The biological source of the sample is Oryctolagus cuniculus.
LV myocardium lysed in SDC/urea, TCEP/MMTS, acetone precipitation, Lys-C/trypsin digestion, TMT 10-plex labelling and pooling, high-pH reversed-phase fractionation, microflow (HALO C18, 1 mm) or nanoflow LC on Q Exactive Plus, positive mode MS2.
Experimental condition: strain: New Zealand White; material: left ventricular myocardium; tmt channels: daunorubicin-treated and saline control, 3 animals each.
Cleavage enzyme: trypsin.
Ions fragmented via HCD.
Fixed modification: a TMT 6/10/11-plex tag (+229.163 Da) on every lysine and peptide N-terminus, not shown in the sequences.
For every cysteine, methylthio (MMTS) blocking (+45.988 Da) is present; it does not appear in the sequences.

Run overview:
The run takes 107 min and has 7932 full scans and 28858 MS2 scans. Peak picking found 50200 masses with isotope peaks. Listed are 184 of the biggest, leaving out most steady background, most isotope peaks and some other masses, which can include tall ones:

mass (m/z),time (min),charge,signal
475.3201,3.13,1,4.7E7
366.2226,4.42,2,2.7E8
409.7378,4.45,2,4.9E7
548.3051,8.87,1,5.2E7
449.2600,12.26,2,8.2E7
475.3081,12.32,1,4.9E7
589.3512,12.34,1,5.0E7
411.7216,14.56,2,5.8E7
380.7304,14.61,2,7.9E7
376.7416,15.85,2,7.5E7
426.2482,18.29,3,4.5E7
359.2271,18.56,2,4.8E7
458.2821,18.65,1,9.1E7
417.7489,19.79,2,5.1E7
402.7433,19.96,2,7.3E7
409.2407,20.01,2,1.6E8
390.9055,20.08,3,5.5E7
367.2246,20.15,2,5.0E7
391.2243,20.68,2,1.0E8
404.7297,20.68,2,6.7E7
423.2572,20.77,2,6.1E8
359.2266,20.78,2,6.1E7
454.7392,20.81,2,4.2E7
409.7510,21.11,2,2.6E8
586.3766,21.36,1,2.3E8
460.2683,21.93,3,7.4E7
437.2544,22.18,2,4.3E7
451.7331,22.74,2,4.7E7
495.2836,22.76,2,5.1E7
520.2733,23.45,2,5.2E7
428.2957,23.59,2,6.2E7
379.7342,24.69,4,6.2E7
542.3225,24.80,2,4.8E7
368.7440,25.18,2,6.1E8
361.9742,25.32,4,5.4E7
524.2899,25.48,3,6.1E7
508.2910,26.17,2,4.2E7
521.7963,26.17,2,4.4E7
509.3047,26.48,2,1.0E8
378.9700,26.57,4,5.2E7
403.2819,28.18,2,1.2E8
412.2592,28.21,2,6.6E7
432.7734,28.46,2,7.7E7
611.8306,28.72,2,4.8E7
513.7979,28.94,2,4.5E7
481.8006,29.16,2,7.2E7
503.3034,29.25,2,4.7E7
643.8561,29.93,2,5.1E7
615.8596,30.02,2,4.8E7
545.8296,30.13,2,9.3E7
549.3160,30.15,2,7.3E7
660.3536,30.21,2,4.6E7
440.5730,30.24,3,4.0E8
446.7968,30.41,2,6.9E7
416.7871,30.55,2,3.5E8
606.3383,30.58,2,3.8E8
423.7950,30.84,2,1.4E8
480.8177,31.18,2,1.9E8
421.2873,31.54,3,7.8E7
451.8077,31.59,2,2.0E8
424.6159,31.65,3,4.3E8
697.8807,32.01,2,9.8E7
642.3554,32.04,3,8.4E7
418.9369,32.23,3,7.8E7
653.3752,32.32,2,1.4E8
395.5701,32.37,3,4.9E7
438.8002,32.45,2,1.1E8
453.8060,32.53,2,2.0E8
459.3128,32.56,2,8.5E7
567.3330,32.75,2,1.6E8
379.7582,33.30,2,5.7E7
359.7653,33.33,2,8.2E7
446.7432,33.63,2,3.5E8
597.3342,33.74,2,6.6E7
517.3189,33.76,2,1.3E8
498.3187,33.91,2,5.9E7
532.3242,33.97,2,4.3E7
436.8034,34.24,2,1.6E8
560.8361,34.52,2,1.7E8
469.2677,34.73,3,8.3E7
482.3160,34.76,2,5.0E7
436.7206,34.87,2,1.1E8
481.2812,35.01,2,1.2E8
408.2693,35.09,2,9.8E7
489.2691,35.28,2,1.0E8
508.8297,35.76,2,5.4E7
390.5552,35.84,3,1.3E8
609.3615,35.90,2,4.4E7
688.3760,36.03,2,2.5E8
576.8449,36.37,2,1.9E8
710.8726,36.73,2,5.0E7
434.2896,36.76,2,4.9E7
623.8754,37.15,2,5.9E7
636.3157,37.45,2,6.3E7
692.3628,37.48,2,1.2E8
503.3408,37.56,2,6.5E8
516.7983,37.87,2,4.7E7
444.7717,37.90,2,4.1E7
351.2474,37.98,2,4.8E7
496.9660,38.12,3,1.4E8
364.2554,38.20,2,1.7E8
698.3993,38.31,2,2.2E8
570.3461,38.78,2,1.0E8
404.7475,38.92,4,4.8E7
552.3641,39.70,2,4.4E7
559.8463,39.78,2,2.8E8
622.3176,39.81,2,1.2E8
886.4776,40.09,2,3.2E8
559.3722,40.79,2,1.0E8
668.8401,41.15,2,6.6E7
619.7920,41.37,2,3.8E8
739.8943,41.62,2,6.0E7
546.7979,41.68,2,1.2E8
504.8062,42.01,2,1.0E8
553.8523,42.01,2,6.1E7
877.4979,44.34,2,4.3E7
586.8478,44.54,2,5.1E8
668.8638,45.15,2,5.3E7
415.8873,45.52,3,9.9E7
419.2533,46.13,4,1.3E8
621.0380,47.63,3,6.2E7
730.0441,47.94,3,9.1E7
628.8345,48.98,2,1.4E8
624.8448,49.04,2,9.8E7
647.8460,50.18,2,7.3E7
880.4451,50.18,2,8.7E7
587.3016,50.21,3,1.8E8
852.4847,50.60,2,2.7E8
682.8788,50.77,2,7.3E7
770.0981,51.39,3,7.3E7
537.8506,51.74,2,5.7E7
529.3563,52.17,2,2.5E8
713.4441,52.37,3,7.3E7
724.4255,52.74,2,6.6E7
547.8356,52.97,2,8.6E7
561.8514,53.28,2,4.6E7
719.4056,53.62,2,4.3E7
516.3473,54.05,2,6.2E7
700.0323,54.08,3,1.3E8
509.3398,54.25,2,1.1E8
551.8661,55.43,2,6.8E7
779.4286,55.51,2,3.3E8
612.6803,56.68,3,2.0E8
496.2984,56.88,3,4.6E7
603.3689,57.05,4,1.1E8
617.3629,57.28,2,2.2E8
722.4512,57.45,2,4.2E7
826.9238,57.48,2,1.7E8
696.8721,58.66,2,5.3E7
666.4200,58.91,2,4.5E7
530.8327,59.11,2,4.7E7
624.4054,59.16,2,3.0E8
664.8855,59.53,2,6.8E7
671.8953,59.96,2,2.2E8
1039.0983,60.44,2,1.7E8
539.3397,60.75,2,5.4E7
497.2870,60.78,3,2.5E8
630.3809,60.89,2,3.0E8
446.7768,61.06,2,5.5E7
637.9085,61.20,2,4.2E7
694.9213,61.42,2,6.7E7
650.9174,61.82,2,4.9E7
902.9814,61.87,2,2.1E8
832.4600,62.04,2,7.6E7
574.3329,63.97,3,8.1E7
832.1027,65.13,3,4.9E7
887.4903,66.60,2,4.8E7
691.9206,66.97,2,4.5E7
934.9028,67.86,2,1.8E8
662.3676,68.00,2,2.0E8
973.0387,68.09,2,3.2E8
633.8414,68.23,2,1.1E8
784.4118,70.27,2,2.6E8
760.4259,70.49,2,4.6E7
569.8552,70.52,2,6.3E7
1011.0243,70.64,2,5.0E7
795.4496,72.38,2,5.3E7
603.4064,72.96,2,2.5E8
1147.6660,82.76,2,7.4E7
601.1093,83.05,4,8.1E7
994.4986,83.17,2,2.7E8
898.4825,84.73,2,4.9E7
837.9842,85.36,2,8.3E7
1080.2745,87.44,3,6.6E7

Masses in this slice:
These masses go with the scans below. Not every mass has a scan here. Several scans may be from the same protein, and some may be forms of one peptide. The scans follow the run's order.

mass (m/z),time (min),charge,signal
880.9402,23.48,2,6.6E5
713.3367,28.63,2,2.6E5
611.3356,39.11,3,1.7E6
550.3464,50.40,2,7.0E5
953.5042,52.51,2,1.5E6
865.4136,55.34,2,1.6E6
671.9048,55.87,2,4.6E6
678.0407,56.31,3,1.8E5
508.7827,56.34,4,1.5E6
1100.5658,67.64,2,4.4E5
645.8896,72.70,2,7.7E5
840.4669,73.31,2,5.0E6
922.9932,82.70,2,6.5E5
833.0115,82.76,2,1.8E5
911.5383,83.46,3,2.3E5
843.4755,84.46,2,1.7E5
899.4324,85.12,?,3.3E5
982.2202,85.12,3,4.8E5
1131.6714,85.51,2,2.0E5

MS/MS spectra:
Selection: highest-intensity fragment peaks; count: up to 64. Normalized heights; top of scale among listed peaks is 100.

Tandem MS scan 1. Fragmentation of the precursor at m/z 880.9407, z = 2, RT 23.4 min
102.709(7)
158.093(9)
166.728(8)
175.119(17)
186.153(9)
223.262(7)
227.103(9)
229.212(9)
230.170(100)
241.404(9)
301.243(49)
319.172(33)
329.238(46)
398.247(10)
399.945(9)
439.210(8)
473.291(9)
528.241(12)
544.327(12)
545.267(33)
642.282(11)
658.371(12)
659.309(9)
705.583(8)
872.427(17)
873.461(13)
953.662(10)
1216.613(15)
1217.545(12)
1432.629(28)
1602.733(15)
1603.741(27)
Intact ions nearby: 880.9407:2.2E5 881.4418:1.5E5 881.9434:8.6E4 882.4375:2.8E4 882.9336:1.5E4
Peptide call: VSGANSQQTNPESGR
ID confidence: 0.99
Protein: Isoleucine--tRNA ligase, mitochondrial (IARS2, G1SZ93)
Explained peaks:
175.119,y1+
319.172,y3+
545.267,y5+
659.309,y6+
1217.545,y11+
1432.629,y14+
329.238,b1+
473.291,b3+
544.327,b4+
658.371,b5+
873.461,b7+
1216.613,b10+
158.093,y1-NH3+
528.241,y5-NH3+
642.282,y6-NH3+
301.243,a1+
872.427,prec-NH3++
227.103,int PE
230.170,whole tag

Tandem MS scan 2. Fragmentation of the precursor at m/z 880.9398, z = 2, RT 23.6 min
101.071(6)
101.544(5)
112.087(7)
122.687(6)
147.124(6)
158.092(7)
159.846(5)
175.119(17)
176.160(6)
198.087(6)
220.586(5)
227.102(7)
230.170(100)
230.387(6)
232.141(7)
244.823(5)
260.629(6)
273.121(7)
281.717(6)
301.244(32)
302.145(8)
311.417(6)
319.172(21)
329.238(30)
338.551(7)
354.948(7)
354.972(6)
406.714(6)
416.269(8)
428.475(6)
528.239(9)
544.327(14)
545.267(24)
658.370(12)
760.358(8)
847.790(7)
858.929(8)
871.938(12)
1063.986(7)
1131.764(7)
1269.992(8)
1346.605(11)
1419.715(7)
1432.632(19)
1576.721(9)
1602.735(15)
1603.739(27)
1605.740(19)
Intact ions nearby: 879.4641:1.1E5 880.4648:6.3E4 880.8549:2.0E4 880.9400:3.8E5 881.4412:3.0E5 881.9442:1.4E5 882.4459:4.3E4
Same precursor as scan 1 and at about the same time. Recurring here: that scan's b1+, b4+, b5+, y1+, y3+, y5+ and y14+.
Peptide call: VSGANSQQTNPESGR
ID confidence: 0.99
Protein: Isoleucine--tRNA ligase, mitochondrial (IARS2, G1SZ93)
Explained peaks:
175.119,y1+
232.141,y2+
319.172,y3+
545.267,y5+
760.358,y7+
1432.632,y14+
329.238,b1+
416.269,b2+
544.327,b4+
658.370,b5+
158.092,y1-NH3+
302.145,y3-NH3+
528.239,y5-NH3+
301.244,a1+
871.938,prec-H2O++
273.121,int ANS
101.071,imm(Q)
112.087,imm(R-NH3)
230.170,whole tag

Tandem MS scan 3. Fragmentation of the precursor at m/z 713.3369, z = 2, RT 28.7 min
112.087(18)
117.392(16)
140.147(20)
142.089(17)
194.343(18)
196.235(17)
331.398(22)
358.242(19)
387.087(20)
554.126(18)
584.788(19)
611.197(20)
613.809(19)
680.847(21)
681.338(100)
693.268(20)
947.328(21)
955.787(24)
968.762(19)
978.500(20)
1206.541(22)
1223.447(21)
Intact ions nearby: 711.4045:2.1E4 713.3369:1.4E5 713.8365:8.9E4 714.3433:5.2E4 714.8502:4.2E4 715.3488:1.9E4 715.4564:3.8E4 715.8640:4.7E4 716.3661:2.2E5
Peptide call: not identified

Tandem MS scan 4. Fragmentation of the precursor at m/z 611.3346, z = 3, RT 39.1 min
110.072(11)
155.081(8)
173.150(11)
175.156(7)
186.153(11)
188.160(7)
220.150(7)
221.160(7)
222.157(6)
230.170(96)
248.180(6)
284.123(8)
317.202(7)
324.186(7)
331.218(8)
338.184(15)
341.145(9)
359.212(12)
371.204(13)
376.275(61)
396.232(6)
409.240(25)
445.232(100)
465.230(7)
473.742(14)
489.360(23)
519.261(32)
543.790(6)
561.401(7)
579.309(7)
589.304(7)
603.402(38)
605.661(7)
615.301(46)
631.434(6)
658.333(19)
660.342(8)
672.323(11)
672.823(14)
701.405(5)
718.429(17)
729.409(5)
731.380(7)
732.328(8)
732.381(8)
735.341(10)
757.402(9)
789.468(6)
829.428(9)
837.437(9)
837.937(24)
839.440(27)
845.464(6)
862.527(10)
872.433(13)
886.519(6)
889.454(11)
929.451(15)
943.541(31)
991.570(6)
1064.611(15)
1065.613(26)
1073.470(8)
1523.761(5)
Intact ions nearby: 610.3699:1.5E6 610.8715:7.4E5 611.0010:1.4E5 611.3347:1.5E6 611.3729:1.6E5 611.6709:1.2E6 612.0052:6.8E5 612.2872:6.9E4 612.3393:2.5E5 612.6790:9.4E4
Peptide call: SSDRVDGPADNLK
ID confidence: 0.99
Protein: VWFA domain-containing protein (A0A5F9C4J3)
Explained peaks:
376.275,y1+
489.360,y2+
603.402,y3+
718.429,y4+
789.468,y5+
886.519,y6+
943.541,y7+
317.202,b1+
519.261,b3+
338.184,b4++
889.454,b6+
445.232,b6++
473.742,b7++
615.301,b10++
672.323,b11++
701.405,y4-NH3+
658.333,b4-NH3+
757.402,b5-NH3+
872.433,b6-NH3+
929.451,b7-NH3+
465.230,b7-NH3++
605.661,prec-NH3+++
155.081,int GP
284.123,int PAD
341.145,int DGPA
371.204,int DRV
230.170,whole tag
672.823,b11++ 13C
Likely also present: ETEAALK, 2+, precursor 610.37. Ions: b3+ 589.304, y4+ 631.434, b4+ 660.342, b5+ 731.380

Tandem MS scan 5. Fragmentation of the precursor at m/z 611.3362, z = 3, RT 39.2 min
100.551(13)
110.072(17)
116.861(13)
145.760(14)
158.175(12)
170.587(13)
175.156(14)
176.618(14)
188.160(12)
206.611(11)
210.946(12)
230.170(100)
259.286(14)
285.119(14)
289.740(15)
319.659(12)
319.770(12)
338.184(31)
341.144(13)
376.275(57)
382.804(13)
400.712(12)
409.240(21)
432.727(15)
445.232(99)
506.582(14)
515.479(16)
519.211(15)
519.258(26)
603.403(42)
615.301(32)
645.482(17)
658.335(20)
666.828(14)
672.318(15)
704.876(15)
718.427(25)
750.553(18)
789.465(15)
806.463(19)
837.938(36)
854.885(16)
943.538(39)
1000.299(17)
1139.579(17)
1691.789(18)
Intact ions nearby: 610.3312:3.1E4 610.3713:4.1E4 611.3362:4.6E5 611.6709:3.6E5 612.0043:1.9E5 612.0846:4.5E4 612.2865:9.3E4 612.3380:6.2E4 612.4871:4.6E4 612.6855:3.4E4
Same precursor as scan 4 and at about the same time. Recurring here: scan 4's b6++, b10++, b11++, y1+, y3+, y4+, y5+ and y7+.
Peptide call: SSDRVDGPADNLK
ID confidence: 0.99
Protein: VWFA domain-containing protein (A0A5F9C4J3)
Explained peaks:
376.275,y1+
603.403,y3+
718.427,y4+
789.465,y5+
943.538,y7+
519.258,b3+
338.184,b4++
445.232,b6++
615.301,b10++
672.318,b11++
658.335,b4-NH3+
341.144,int DGPA
230.170,whole tag

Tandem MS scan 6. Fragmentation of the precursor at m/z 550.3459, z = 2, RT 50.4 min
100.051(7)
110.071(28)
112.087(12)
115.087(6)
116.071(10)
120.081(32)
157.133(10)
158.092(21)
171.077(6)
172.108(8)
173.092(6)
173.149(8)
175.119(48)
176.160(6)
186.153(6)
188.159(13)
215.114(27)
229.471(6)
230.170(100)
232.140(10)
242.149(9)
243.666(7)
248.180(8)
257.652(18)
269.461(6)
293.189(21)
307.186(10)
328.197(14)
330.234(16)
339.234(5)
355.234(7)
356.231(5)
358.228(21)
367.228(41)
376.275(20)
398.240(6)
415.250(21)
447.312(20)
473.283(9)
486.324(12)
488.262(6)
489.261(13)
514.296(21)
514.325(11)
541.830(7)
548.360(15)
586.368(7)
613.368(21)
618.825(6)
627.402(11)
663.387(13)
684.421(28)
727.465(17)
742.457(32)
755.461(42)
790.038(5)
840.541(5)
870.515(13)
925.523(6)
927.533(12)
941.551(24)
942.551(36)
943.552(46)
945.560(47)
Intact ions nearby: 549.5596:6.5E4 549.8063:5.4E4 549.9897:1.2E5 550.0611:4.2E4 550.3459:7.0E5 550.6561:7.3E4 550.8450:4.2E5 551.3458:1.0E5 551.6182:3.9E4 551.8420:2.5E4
Peptide call: QGVLGAIGR
ID confidence: 0.95
Protein: VWFA domain-containing protein (A0A5F9C4J3)
Explained peaks:
175.119,y1+
232.140,y2+
473.283,y5+
586.368,y6+
742.457,y8+
358.228,b1+
415.250,b2+
627.402,b4+
684.421,b5+
755.461,b6+
158.092,y1-NH3+
215.114,y2-NH3+
328.197,y3-NH3+
330.234,a1+
486.324,a3+
727.465,a6+
541.830,prec-NH3++
242.149,int LGA
355.234,int LGAI
112.087,imm(R-NH3)
230.170,whole tag

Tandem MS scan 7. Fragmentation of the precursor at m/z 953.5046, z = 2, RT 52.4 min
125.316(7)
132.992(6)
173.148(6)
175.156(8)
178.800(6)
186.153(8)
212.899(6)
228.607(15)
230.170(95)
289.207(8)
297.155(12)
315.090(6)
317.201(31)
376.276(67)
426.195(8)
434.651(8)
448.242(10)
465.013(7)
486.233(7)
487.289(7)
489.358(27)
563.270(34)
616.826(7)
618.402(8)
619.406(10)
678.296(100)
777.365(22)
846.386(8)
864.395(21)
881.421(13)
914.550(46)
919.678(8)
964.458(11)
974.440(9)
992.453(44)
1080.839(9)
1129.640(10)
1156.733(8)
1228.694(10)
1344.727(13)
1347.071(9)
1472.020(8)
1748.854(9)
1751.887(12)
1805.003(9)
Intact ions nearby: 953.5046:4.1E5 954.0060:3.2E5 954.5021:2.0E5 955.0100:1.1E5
Peptide call: SMDDVSQPAQELK
ID confidence: 0.99
Protein: VWFA domain-containing protein (A0A5F9C4J3)
Explained peaks:
376.276,y1+
489.358,y2+
618.402,y3+
914.550,y6+
1129.640,y8+
317.201,b1+
448.242,b2+
563.270,b3+
678.296,b4+
777.365,b5+
864.395,b6+
992.453,b7+
846.386,b6-H2O+
974.440,b7-H2O+
289.207,a1+
964.458,a7+
297.155,int QPA
426.195,int PAQE
230.170,whole tag

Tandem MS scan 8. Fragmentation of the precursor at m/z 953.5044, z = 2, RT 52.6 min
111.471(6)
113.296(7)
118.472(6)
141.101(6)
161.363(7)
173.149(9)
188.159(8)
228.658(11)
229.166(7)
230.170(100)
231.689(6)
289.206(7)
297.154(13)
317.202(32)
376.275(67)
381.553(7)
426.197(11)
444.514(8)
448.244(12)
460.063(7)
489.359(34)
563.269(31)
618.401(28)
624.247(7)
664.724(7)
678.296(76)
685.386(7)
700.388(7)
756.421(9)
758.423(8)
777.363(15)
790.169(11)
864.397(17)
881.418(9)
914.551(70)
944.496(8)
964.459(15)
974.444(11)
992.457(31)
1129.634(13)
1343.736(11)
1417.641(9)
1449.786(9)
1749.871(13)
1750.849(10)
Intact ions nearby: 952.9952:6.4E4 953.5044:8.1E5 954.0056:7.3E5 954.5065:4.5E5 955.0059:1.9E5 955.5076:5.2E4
Same precursor as scan 7 and at about the same time. Shared peaks include that scan's b5+, b6+, b7+, y1+, y2+, y3+, y6+ and y8+.
Peptide call: SMDDVSQPAQELK
ID confidence: 0.99
Protein: VWFA domain-containing protein (A0A5F9C4J3)
Explained peaks:
376.275,y1+
489.359,y2+
618.401,y3+
914.551,y6+
1129.634,y8+
1343.736,y10+
317.202,b1+
448.244,b2+
563.269,b3+
678.296,b4+
777.363,b5+
864.397,b6+
992.457,b7+
1417.641,b11+
974.444,b7-H2O+
289.206,a1+
964.459,a7+
944.496,prec-H2O++
297.154,int QPA
426.197,int PAQE
230.170,whole tag

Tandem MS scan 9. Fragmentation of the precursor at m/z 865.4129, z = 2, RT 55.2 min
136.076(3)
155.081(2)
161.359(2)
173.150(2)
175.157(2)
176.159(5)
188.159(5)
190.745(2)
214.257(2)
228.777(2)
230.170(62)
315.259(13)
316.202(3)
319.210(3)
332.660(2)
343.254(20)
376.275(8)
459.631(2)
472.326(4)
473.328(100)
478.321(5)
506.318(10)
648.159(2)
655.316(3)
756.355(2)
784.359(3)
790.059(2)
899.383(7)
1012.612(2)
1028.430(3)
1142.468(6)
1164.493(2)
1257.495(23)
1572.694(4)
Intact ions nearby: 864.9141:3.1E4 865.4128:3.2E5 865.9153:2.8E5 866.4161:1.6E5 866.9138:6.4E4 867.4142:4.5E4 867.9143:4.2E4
Peptide call: LYCEDENDPK
ID confidence: 0.99
Protein: Isoleucine--tRNA ligase, mitochondrial (IARS2, G1SZ93)
Explained peaks:
376.275,y1+
473.328,y2+
343.254,b1+
506.318,b2+
655.316,b3+
784.359,b4+
899.383,b5+
1028.430,b6+
1142.468,b7+
1257.495,b8+
315.259,a1+
478.321,a2+
136.076,imm(Y)
230.170,whole tag

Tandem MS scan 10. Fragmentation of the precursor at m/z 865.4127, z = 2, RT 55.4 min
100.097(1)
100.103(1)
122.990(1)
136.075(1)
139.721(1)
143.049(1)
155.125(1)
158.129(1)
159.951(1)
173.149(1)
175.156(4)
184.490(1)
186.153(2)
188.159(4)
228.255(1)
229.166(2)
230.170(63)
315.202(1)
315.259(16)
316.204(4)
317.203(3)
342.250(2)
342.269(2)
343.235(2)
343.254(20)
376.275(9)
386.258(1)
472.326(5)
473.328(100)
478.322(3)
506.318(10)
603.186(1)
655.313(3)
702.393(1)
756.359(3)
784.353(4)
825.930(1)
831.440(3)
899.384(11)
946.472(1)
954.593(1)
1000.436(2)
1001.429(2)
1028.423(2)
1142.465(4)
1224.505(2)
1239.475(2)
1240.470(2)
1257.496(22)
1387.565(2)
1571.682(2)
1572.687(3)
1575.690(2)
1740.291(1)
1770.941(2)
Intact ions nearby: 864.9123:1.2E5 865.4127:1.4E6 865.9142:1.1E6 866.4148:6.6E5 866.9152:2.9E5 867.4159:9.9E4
Same precursor as scan 9 and at about the same time. Shared peaks include scan 9's b3+, b4+, b5+, b6+, b7+, b8+, y1+ and y2+.
Peptide call: LYCEDENDPK
ID confidence: 0.99
Protein: Isoleucine--tRNA ligase, mitochondrial (IARS2, G1SZ93)
Explained peaks:
376.275,y1+
473.328,y2+
702.393,y4+
831.440,y5+
946.472,y6+
1224.505,y8+
1387.565,y9+
343.254,b1+
506.318,b2+
655.313,b3+
784.353,b4+
899.384,b5+
1028.423,b6+
1142.465,b7+
1257.496,b8+
1239.475,b8-H2O+
1240.470,b8-NH3+
315.259,a1+
478.322,a2+
756.359,a4+
1000.436,a6+
136.075,imm(Y)
230.170,whole tag

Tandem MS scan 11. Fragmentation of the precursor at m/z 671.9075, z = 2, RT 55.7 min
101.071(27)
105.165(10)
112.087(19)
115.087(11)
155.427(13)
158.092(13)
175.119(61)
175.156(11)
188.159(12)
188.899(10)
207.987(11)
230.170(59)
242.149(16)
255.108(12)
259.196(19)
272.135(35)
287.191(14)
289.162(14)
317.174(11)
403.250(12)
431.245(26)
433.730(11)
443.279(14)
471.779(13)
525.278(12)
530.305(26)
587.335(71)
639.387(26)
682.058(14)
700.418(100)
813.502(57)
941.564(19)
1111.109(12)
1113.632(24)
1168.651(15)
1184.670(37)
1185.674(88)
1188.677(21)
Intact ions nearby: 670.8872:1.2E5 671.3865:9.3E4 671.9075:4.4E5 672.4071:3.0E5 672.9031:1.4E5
Peptide call: GGSVGLIQLNR
ID confidence: 0.99
Protein: Enoyl-CoA hydratase, mitochondrial (ECHS1, G1SDD0)
Explained peaks:
175.119,y1+
289.162,y2+
287.191,b1+
431.245,b3+
587.335,b5+
700.418,b6+
813.502,b7+
941.564,b8+
158.092,y1-NH3+
272.135,y2-NH3+
259.196,a1+
403.250,a3+
242.149,int IQ
101.071,imm(Q)
112.087,imm(R-NH3)
230.170,whole tag

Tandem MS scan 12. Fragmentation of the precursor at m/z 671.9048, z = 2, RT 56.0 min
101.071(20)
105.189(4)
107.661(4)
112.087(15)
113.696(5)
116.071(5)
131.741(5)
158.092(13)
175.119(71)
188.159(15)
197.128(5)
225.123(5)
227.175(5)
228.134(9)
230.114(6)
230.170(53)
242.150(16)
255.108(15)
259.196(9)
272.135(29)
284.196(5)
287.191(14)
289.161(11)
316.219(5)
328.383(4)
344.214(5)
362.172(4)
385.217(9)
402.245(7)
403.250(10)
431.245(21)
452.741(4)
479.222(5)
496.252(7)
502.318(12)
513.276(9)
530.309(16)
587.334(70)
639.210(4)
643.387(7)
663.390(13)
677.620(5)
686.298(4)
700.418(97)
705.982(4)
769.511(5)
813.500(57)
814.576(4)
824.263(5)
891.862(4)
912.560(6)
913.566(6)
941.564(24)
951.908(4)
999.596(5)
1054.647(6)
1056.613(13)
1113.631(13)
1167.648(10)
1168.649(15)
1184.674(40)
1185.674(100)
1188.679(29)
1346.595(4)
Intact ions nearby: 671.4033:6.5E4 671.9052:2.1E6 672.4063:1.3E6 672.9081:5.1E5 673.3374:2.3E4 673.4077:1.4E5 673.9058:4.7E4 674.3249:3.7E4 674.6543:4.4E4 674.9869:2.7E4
Same precursor as scan 11 and at about the same time. The peaks in common include scan 11's b1+, b3+, b5+, b6+, b7+, b8+, y1+ and y2+.
Peptide call: GGSVGLIQLNR
ID confidence: 0.99
Protein: Enoyl-CoA hydratase, mitochondrial (ECHS1, G1SDD0)
Explained peaks:
175.119,y1+
289.161,y2+
402.245,y3+
643.387,y5+
912.560,y8+
999.596,y9+
1056.613,y10+
287.191,b1+
344.214,b2+
431.245,b3+
530.309,b4+
587.334,b5+
700.418,b6+
813.500,b7+
941.564,b8+
1054.647,b9+
158.092,y1-NH3+
272.135,y2-NH3+
385.217,y3-NH3+
513.276,y4-NH3+
259.196,a1+
316.219,a2+
403.250,a3+
502.318,a4+
913.566,a8+
663.390,prec-NH3++
227.175,int LI
228.134,int LN
242.150,int IQ
284.196,int GLI
101.071,imm(Q)
112.087,imm(R-NH3)
230.170,whole tag

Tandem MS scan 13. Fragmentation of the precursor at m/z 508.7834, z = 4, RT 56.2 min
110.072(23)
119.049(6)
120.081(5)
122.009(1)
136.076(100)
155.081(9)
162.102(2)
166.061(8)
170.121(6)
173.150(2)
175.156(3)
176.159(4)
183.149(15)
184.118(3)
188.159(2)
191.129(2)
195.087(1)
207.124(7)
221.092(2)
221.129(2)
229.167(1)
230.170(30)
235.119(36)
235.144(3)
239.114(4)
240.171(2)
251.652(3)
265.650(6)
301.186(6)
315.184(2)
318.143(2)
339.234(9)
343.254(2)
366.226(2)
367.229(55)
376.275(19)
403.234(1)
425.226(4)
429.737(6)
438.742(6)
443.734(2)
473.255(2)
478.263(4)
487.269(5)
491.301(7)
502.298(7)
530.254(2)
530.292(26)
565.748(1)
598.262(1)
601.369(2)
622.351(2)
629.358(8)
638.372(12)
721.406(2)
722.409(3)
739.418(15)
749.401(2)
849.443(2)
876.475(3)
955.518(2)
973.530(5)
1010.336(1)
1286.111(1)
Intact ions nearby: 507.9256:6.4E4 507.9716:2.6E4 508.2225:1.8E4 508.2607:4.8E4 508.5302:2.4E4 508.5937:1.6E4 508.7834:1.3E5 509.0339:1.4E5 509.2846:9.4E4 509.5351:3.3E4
Peptide call: HYVYGPIPHTFDK
ID confidence: 0.99
Protein: Cytochrome c oxidase subunit 4 isoform 1, mitochondrial (COX4I1, Q9TTT8)
Explained peaks:
376.275,y1+
491.301,y2+
638.372,y3+
739.418,y4+
876.475,y5+
438.742,y5++
973.530,y6+
487.269,y6++
367.229,b1+
184.118,b1++
530.292,b2+
265.650,b2++
629.358,b3+
315.184,b3++
849.443,b5+
425.226,b5++
721.406,y4-H2O+
429.737,y5-H2O++
955.518,y6-H2O+
478.263,y6-H2O++
339.234,a1+
502.298,a2+
601.369,a3+
155.081,int GP
207.124,int PH-CO
221.092,int YG
235.119,int PH
239.114,int HT
318.143,int YGP
598.262,int PHTFD
110.072,imm(H)
120.081,imm(F)
136.076,imm(Y)
230.170,whole tag

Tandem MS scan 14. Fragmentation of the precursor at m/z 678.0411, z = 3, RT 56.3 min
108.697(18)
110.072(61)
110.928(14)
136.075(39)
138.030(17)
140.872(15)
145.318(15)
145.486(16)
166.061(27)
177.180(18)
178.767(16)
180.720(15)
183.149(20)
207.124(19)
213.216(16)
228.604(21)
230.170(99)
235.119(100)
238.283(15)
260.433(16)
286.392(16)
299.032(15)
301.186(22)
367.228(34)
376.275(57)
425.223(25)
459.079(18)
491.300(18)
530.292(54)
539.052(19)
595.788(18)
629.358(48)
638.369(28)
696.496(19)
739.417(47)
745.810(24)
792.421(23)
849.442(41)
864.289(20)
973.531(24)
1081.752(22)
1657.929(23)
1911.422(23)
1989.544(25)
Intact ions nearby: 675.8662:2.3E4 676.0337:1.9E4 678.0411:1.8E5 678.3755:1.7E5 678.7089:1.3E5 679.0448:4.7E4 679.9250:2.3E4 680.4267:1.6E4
Same neutral mass as scan 13, at another charge and at about the same time. The peaks in common include scan 13's b3+, b5+, b5++, y1+, y2+, y3+, y4+ and y6+.
Peptide call: HYVYGPIPHTFDK
ID confidence: 0.99
Protein: Cytochrome c oxidase subunit 4 isoform 1, mitochondrial (COX4I1, Q9TTT8)
Explained peaks:
376.275,y1+
491.300,y2+
638.369,y3+
739.417,y4+
973.531,y6+
367.228,b1+
530.292,b2+
629.358,b3+
792.421,b4+
849.442,b5+
425.223,b5++
207.124,int PH-CO
235.119,int PH
110.072,imm(H)
136.075,imm(Y)
230.170,whole tag

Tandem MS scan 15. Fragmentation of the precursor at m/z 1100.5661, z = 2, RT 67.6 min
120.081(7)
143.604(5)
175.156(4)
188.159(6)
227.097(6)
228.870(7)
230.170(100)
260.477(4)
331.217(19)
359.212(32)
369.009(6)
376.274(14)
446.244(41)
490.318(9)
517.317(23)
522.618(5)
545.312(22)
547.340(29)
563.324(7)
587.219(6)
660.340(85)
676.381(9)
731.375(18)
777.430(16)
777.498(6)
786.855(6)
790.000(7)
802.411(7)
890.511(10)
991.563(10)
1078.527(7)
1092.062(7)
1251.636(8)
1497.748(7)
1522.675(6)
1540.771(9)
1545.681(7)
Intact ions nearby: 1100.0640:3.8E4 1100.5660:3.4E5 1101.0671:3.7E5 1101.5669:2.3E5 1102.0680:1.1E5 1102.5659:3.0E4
Peptide call: ESVN(+0.98)AAFEMTLTEGNK
ID confidence: 0.99
Protein: Enoyl-CoA hydratase, mitochondrial (ECHS1, G1SDD0)
Explained peaks:
376.274,y1+
490.318,y2+
547.340,y3+
676.381,y4+
777.430,y5+
890.511,y6+
991.563,y7+
1251.636,y9+
1540.771,y12+
359.212,b1+
446.244,b2+
545.312,b3+
660.340,b4+
731.375,b5+
802.411,b6+
1078.527,b8+
331.217,a1+
517.317,a3+
120.081,imm(F)
230.170,whole tag

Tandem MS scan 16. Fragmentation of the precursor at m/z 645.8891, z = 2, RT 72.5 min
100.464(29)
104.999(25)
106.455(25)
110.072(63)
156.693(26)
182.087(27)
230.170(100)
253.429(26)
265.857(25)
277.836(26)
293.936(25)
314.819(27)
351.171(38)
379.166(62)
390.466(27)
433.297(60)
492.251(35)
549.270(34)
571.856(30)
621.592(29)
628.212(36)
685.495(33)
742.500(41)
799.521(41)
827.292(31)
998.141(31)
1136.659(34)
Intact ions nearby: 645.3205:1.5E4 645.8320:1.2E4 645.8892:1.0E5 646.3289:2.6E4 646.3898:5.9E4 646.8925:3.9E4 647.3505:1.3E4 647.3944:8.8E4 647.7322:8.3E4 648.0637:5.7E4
Peptide call: CLGPLVGK
ID confidence: 0.95
Protein: Cullin associated and neddylation dissociated 2 (putative) (CAND2, A0A5F9DT47)
Explained peaks:
433.297,y2+
742.500,y5+
799.521,y6+
379.166,b1+
492.251,b2+
549.270,b3+
351.171,a1+
230.170,whole tag

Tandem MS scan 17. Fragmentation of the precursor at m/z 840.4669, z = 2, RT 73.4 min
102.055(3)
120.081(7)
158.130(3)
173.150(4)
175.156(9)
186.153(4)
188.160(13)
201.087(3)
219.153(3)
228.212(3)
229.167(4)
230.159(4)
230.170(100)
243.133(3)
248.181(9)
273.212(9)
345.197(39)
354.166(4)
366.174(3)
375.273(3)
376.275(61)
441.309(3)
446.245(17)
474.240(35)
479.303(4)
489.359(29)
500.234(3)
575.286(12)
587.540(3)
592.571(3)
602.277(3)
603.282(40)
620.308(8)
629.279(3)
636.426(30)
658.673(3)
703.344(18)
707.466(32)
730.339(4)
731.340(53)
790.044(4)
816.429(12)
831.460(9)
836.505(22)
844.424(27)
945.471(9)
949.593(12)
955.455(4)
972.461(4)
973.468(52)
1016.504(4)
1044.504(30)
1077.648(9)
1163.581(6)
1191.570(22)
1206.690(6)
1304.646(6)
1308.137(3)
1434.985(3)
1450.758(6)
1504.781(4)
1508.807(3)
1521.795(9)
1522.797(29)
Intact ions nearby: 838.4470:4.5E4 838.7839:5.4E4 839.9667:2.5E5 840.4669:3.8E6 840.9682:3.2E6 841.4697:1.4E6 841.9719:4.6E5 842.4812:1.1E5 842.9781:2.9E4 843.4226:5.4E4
Peptide call: DEEQLEAFLK
ID confidence: 0.99
Protein: Thioredoxin, mitochondrial (TXN2, A0A5F9CSB9)
Explained peaks:
376.275,y1+
489.359,y2+
636.426,y3+
707.466,y4+
836.505,y5+
949.593,y6+
1077.648,y7+
1206.690,y8+
345.197,b1+
474.240,b2+
603.282,b3+
731.340,b4+
844.424,b5+
973.468,b6+
1044.504,b7+
1191.570,b8+
1304.646,b9+
955.455,b6-H2O+
446.245,a2+
575.286,a3+
703.344,a4+
816.429,a5+
945.471,a6+
1016.504,a7+
1163.581,a8+
831.460,prec-H2O++
201.087,int EA
243.133,int LE
500.234,int EEQL
102.055,imm(E)
120.081,imm(F)
230.170,whole tag

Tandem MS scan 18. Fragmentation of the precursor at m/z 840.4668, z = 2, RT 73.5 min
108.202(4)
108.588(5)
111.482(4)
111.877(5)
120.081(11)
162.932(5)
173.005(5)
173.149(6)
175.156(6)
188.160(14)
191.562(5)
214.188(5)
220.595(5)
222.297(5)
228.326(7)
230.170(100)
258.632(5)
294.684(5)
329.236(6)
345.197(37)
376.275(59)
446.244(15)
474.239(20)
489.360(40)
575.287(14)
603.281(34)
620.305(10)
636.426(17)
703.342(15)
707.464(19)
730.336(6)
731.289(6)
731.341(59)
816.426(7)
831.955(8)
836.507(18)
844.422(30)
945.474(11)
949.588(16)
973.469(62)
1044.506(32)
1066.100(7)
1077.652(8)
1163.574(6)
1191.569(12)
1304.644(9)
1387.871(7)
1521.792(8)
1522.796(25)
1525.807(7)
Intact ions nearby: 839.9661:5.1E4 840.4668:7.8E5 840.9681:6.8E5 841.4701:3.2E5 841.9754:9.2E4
Same precursor as scan 17 and at about the same time. Shared peaks include that scan's b9+, y1+, y2+, y3+, y4+, y5+, y6+ and y7+.
Peptide call: DEEQLEAFLK
ID confidence: 0.99
Protein: Thioredoxin, mitochondrial (TXN2, A0A5F9CSB9)
Explained peaks:
376.275,y1+
489.360,y2+
636.426,y3+
707.464,y4+
836.507,y5+
949.588,y6+
1077.652,y7+
345.197,b1+
474.239,b2+
603.281,b3+
731.341,b4+
844.422,b5+
973.469,b6+
1044.506,b7+
1191.569,b8+
1304.644,b9+
446.244,a2+
575.287,a3+
703.342,a4+
816.426,a5+
945.474,a6+
1163.574,a8+
831.955,prec-NH3++
120.081,imm(F)
230.170,whole tag

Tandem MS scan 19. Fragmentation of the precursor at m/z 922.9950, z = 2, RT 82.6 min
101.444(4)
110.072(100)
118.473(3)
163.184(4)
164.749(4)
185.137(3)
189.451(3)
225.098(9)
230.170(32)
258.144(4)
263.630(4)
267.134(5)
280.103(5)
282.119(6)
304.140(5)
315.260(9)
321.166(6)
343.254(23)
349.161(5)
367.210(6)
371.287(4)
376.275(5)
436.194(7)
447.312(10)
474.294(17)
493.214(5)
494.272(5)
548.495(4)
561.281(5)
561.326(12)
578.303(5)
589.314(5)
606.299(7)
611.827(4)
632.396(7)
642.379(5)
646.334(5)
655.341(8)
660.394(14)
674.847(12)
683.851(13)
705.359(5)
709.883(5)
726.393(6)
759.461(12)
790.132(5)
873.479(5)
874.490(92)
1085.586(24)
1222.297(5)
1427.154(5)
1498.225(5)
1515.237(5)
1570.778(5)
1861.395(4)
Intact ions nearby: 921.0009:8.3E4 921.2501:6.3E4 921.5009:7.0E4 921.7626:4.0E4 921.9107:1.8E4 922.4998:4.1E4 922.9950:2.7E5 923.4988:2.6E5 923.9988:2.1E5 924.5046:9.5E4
Peptide call: IMSVVDPNHSGLVTF
ID confidence: 0.99
Protein: Actinin alpha 4 (ACTN4, G1TUC8)
Explained peaks:
267.134,y2+
343.254,b1+
474.294,b2+
561.326,b3+
660.394,b4+
759.461,b5+
874.490,b6+
1085.586,b8+
611.827,b9++
655.341,b10++
683.851,b11++
642.379,b4-H2O+
646.334,b10-H2O++
674.847,b11-H2O++
315.260,a1+
632.396,a4+
225.098,int HS
258.144,int SGL
282.119,int HSG
349.161,int PNH
436.194,int PNHS
493.214,int PNHSG
606.299,int PNHSGL
110.072,imm(H)
230.170,whole tag

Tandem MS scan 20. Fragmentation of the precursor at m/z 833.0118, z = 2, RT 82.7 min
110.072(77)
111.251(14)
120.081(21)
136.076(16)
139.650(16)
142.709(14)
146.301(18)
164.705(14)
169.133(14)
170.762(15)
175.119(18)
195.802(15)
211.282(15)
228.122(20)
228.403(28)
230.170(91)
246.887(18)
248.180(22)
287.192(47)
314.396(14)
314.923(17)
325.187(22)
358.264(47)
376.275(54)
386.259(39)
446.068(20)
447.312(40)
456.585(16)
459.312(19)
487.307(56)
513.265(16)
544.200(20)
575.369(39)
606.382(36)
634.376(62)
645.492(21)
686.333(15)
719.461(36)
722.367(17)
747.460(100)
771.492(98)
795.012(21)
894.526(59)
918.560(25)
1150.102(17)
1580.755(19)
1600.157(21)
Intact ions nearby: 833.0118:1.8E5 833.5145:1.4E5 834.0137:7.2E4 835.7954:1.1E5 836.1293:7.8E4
Peptide call: GVTFLFPVQAK
ID confidence: 0.99
Protein: Nucleolar RNA helicase 2 (DDX21, G1SIJ7)
Explained peaks:
376.275,y1+
447.312,y2+
575.369,y3+
771.492,y5+
918.560,y6+
287.192,b1+
386.259,b2+
487.307,b3+
634.376,b4+
747.460,b5+
894.526,b6+
358.264,a2+
459.312,a3+
606.382,a4+
719.461,a5+
325.187,int PVQ
120.081,imm(F)
230.170,whole tag

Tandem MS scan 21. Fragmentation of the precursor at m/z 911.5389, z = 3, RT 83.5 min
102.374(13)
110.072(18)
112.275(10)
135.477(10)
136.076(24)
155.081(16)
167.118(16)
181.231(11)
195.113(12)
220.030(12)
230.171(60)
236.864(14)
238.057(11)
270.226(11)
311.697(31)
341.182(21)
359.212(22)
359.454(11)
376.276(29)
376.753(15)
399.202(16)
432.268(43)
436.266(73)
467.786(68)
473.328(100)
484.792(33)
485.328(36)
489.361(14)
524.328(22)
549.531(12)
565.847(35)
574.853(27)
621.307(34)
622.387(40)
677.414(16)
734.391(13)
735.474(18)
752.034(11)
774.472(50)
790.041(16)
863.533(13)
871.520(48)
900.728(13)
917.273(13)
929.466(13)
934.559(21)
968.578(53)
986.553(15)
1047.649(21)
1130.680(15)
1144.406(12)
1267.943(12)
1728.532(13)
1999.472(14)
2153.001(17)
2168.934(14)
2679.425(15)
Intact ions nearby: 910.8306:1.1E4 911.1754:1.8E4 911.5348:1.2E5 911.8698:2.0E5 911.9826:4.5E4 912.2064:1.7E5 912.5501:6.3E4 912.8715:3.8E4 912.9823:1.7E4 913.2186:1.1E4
Peptide call: ALAHLQALTPSVGLYPPPGFPK
ID confidence: 0.99
Protein: Transmembrane protein 143 (TMEM143, A0A5F9CHD5)
Explained peaks:
376.276,y1+
473.328,y2+
677.414,y4+
774.472,y5+
871.520,y6+
436.266,y6++
968.578,y7+
484.792,y7++
485.328,b3+
622.387,b4+
311.697,b4++
735.474,b5+
863.533,b6+
432.268,b6++
934.559,b7+
467.786,b7++
1047.649,b8+
524.328,b8++
574.853,b9++
1130.680,b9-H2O+
565.847,b9-H2O++
155.081,int PG
167.118,int PP-CO
195.113,int PP
341.182,int PSVG
399.202,int PPGF
110.072,imm(H)
136.076,imm(Y)
230.171,whole tag

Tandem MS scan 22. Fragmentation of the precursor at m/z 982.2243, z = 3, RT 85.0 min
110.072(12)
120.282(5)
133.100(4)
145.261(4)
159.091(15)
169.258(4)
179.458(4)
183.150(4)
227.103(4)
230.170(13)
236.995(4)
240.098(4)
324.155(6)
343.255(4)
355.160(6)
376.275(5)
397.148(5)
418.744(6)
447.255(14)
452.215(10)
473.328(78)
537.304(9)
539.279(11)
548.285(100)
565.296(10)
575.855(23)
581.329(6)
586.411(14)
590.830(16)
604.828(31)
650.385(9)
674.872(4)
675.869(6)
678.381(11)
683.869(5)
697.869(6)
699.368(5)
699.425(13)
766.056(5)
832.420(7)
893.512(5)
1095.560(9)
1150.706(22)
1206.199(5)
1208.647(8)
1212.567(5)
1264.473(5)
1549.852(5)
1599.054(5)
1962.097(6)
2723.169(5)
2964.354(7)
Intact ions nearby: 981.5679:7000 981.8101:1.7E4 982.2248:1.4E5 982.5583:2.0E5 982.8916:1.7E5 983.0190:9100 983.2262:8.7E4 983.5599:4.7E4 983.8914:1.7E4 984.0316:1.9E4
Peptide call: LVEQHGSDIWWTLPPEQLLPK
ID confidence: 0.90
Protein: Isoleucine--tRNA ligase, mitochondrial (IARS2, G1SZ93)
Explained peaks:
376.275,y1+
473.328,y2+
586.411,y3+
1150.706,y8+
575.855,y8++
343.255,b1+
699.425,b4+
418.744,b5++
893.512,b6+
447.255,b6++
1095.560,b8+
548.285,b8++
1208.647,b9+
604.828,b9++
697.869,b10++
539.279,b8-H2O++
832.420,b12-H2O++
227.103,int PE
324.155,int PPE
355.160,int PEQ
397.148,int HGSD
452.215,int PPEQ
565.296,int PPEQL
581.329,int PEQLL
678.381,int PPEQLL
110.072,imm(H)
159.091,imm(W)
230.170,whole tag

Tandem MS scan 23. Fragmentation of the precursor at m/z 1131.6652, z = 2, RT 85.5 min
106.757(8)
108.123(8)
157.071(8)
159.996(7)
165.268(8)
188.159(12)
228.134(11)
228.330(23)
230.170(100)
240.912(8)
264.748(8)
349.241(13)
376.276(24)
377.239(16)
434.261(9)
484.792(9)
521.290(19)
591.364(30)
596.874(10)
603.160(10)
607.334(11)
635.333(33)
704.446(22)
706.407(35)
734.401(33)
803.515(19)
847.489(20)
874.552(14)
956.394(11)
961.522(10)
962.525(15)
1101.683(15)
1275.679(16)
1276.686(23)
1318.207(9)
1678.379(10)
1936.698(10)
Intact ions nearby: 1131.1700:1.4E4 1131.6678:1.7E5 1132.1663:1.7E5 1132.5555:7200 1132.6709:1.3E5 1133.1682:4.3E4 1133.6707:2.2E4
Peptide call: FGSNVLNSINIAVLSQK
ID confidence: 0.99
Protein: Afamin (AFM, A0A5F9DE89)
Explained peaks:
376.276,y1+
591.364,y3+
704.446,y4+
803.515,y5+
874.552,y6+
1101.683,y8+
377.239,b1+
434.261,b2+
521.290,b3+
635.333,b4+
734.401,b5+
847.489,b6+
961.522,b7+
1275.679,b10+
349.241,a1+
607.334,a4+
706.407,a5+
228.134,int LN
230.170,whole tag
1276.686,b10+ 13C

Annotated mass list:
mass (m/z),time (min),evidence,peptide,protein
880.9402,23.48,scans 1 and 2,VSGANSQQTNPESGR,IARS2
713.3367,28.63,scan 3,not assigned,-
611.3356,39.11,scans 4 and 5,SSDRVDGPADNLK,VWFA domain-containing protein (A0A5F9C4J3)
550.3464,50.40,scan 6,QGVLGAIGR,VWFA domain-containing protein (A0A5F9C4J3)
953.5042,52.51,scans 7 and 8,SMDDVSQPAQELK,VWFA domain-containing protein (A0A5F9C4J3)
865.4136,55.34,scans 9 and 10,LYCEDENDPK,IARS2
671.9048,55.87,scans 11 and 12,GGSVGLIQLNR,ECHS1
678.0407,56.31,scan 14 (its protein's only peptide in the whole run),HYVYGPIPHTFDK,COX4I1 (rests on one peptide)
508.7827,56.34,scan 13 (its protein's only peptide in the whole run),HYVYGPIPHTFDK,COX4I1 (rests on one peptide)
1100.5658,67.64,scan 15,ESVN(+0.98)AAFEMTLTEGNK,ECHS1
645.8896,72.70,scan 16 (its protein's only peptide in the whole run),CLGPLVGK,CAND2 (rests on one peptide)
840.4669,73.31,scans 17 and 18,DEEQLEAFLK,TXN2
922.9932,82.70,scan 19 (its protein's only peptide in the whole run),IMSVVDPNHSGLVTF,ACTN4 (rests on one peptide)
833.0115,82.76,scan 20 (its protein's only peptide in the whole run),GVTFLFPVQAK,DDX21 (rests on one peptide)
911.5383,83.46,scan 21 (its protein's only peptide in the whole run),ALAHLQALTPSVGLYPPPGFPK,TMEM143 (rests on one peptide)
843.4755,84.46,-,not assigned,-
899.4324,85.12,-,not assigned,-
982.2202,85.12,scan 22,LVEQHGSDIWWTLPPEQLLPK,IARS2
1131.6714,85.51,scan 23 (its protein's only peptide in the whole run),FGSNVLNSINIAVLSQK,AFM (rests on one peptide)

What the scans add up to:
- Scans 1, 2, 9, 10 and 22: 3 peptides of Isoleucine--tRNA ligase, mitochondrial (IARS2, G1SZ93). These scans cover residues 140-154, 652-672 and 902-911 of its 1108 residues.
- Scans 4, 5, 6, 7 and 8: 3 peptides of VWFA domain-containing protein (A0A5F9C4J3). These scans cover residues 355-367, 746-758 and 883-891 of its 1157 residues.
- Scans 11, 12 and 15: 2 peptides of Enoyl-CoA hydratase, mitochondrial (ECHS1, G1SDD0). These scans cover residues 34-44 and 232-247 of its 280 residues.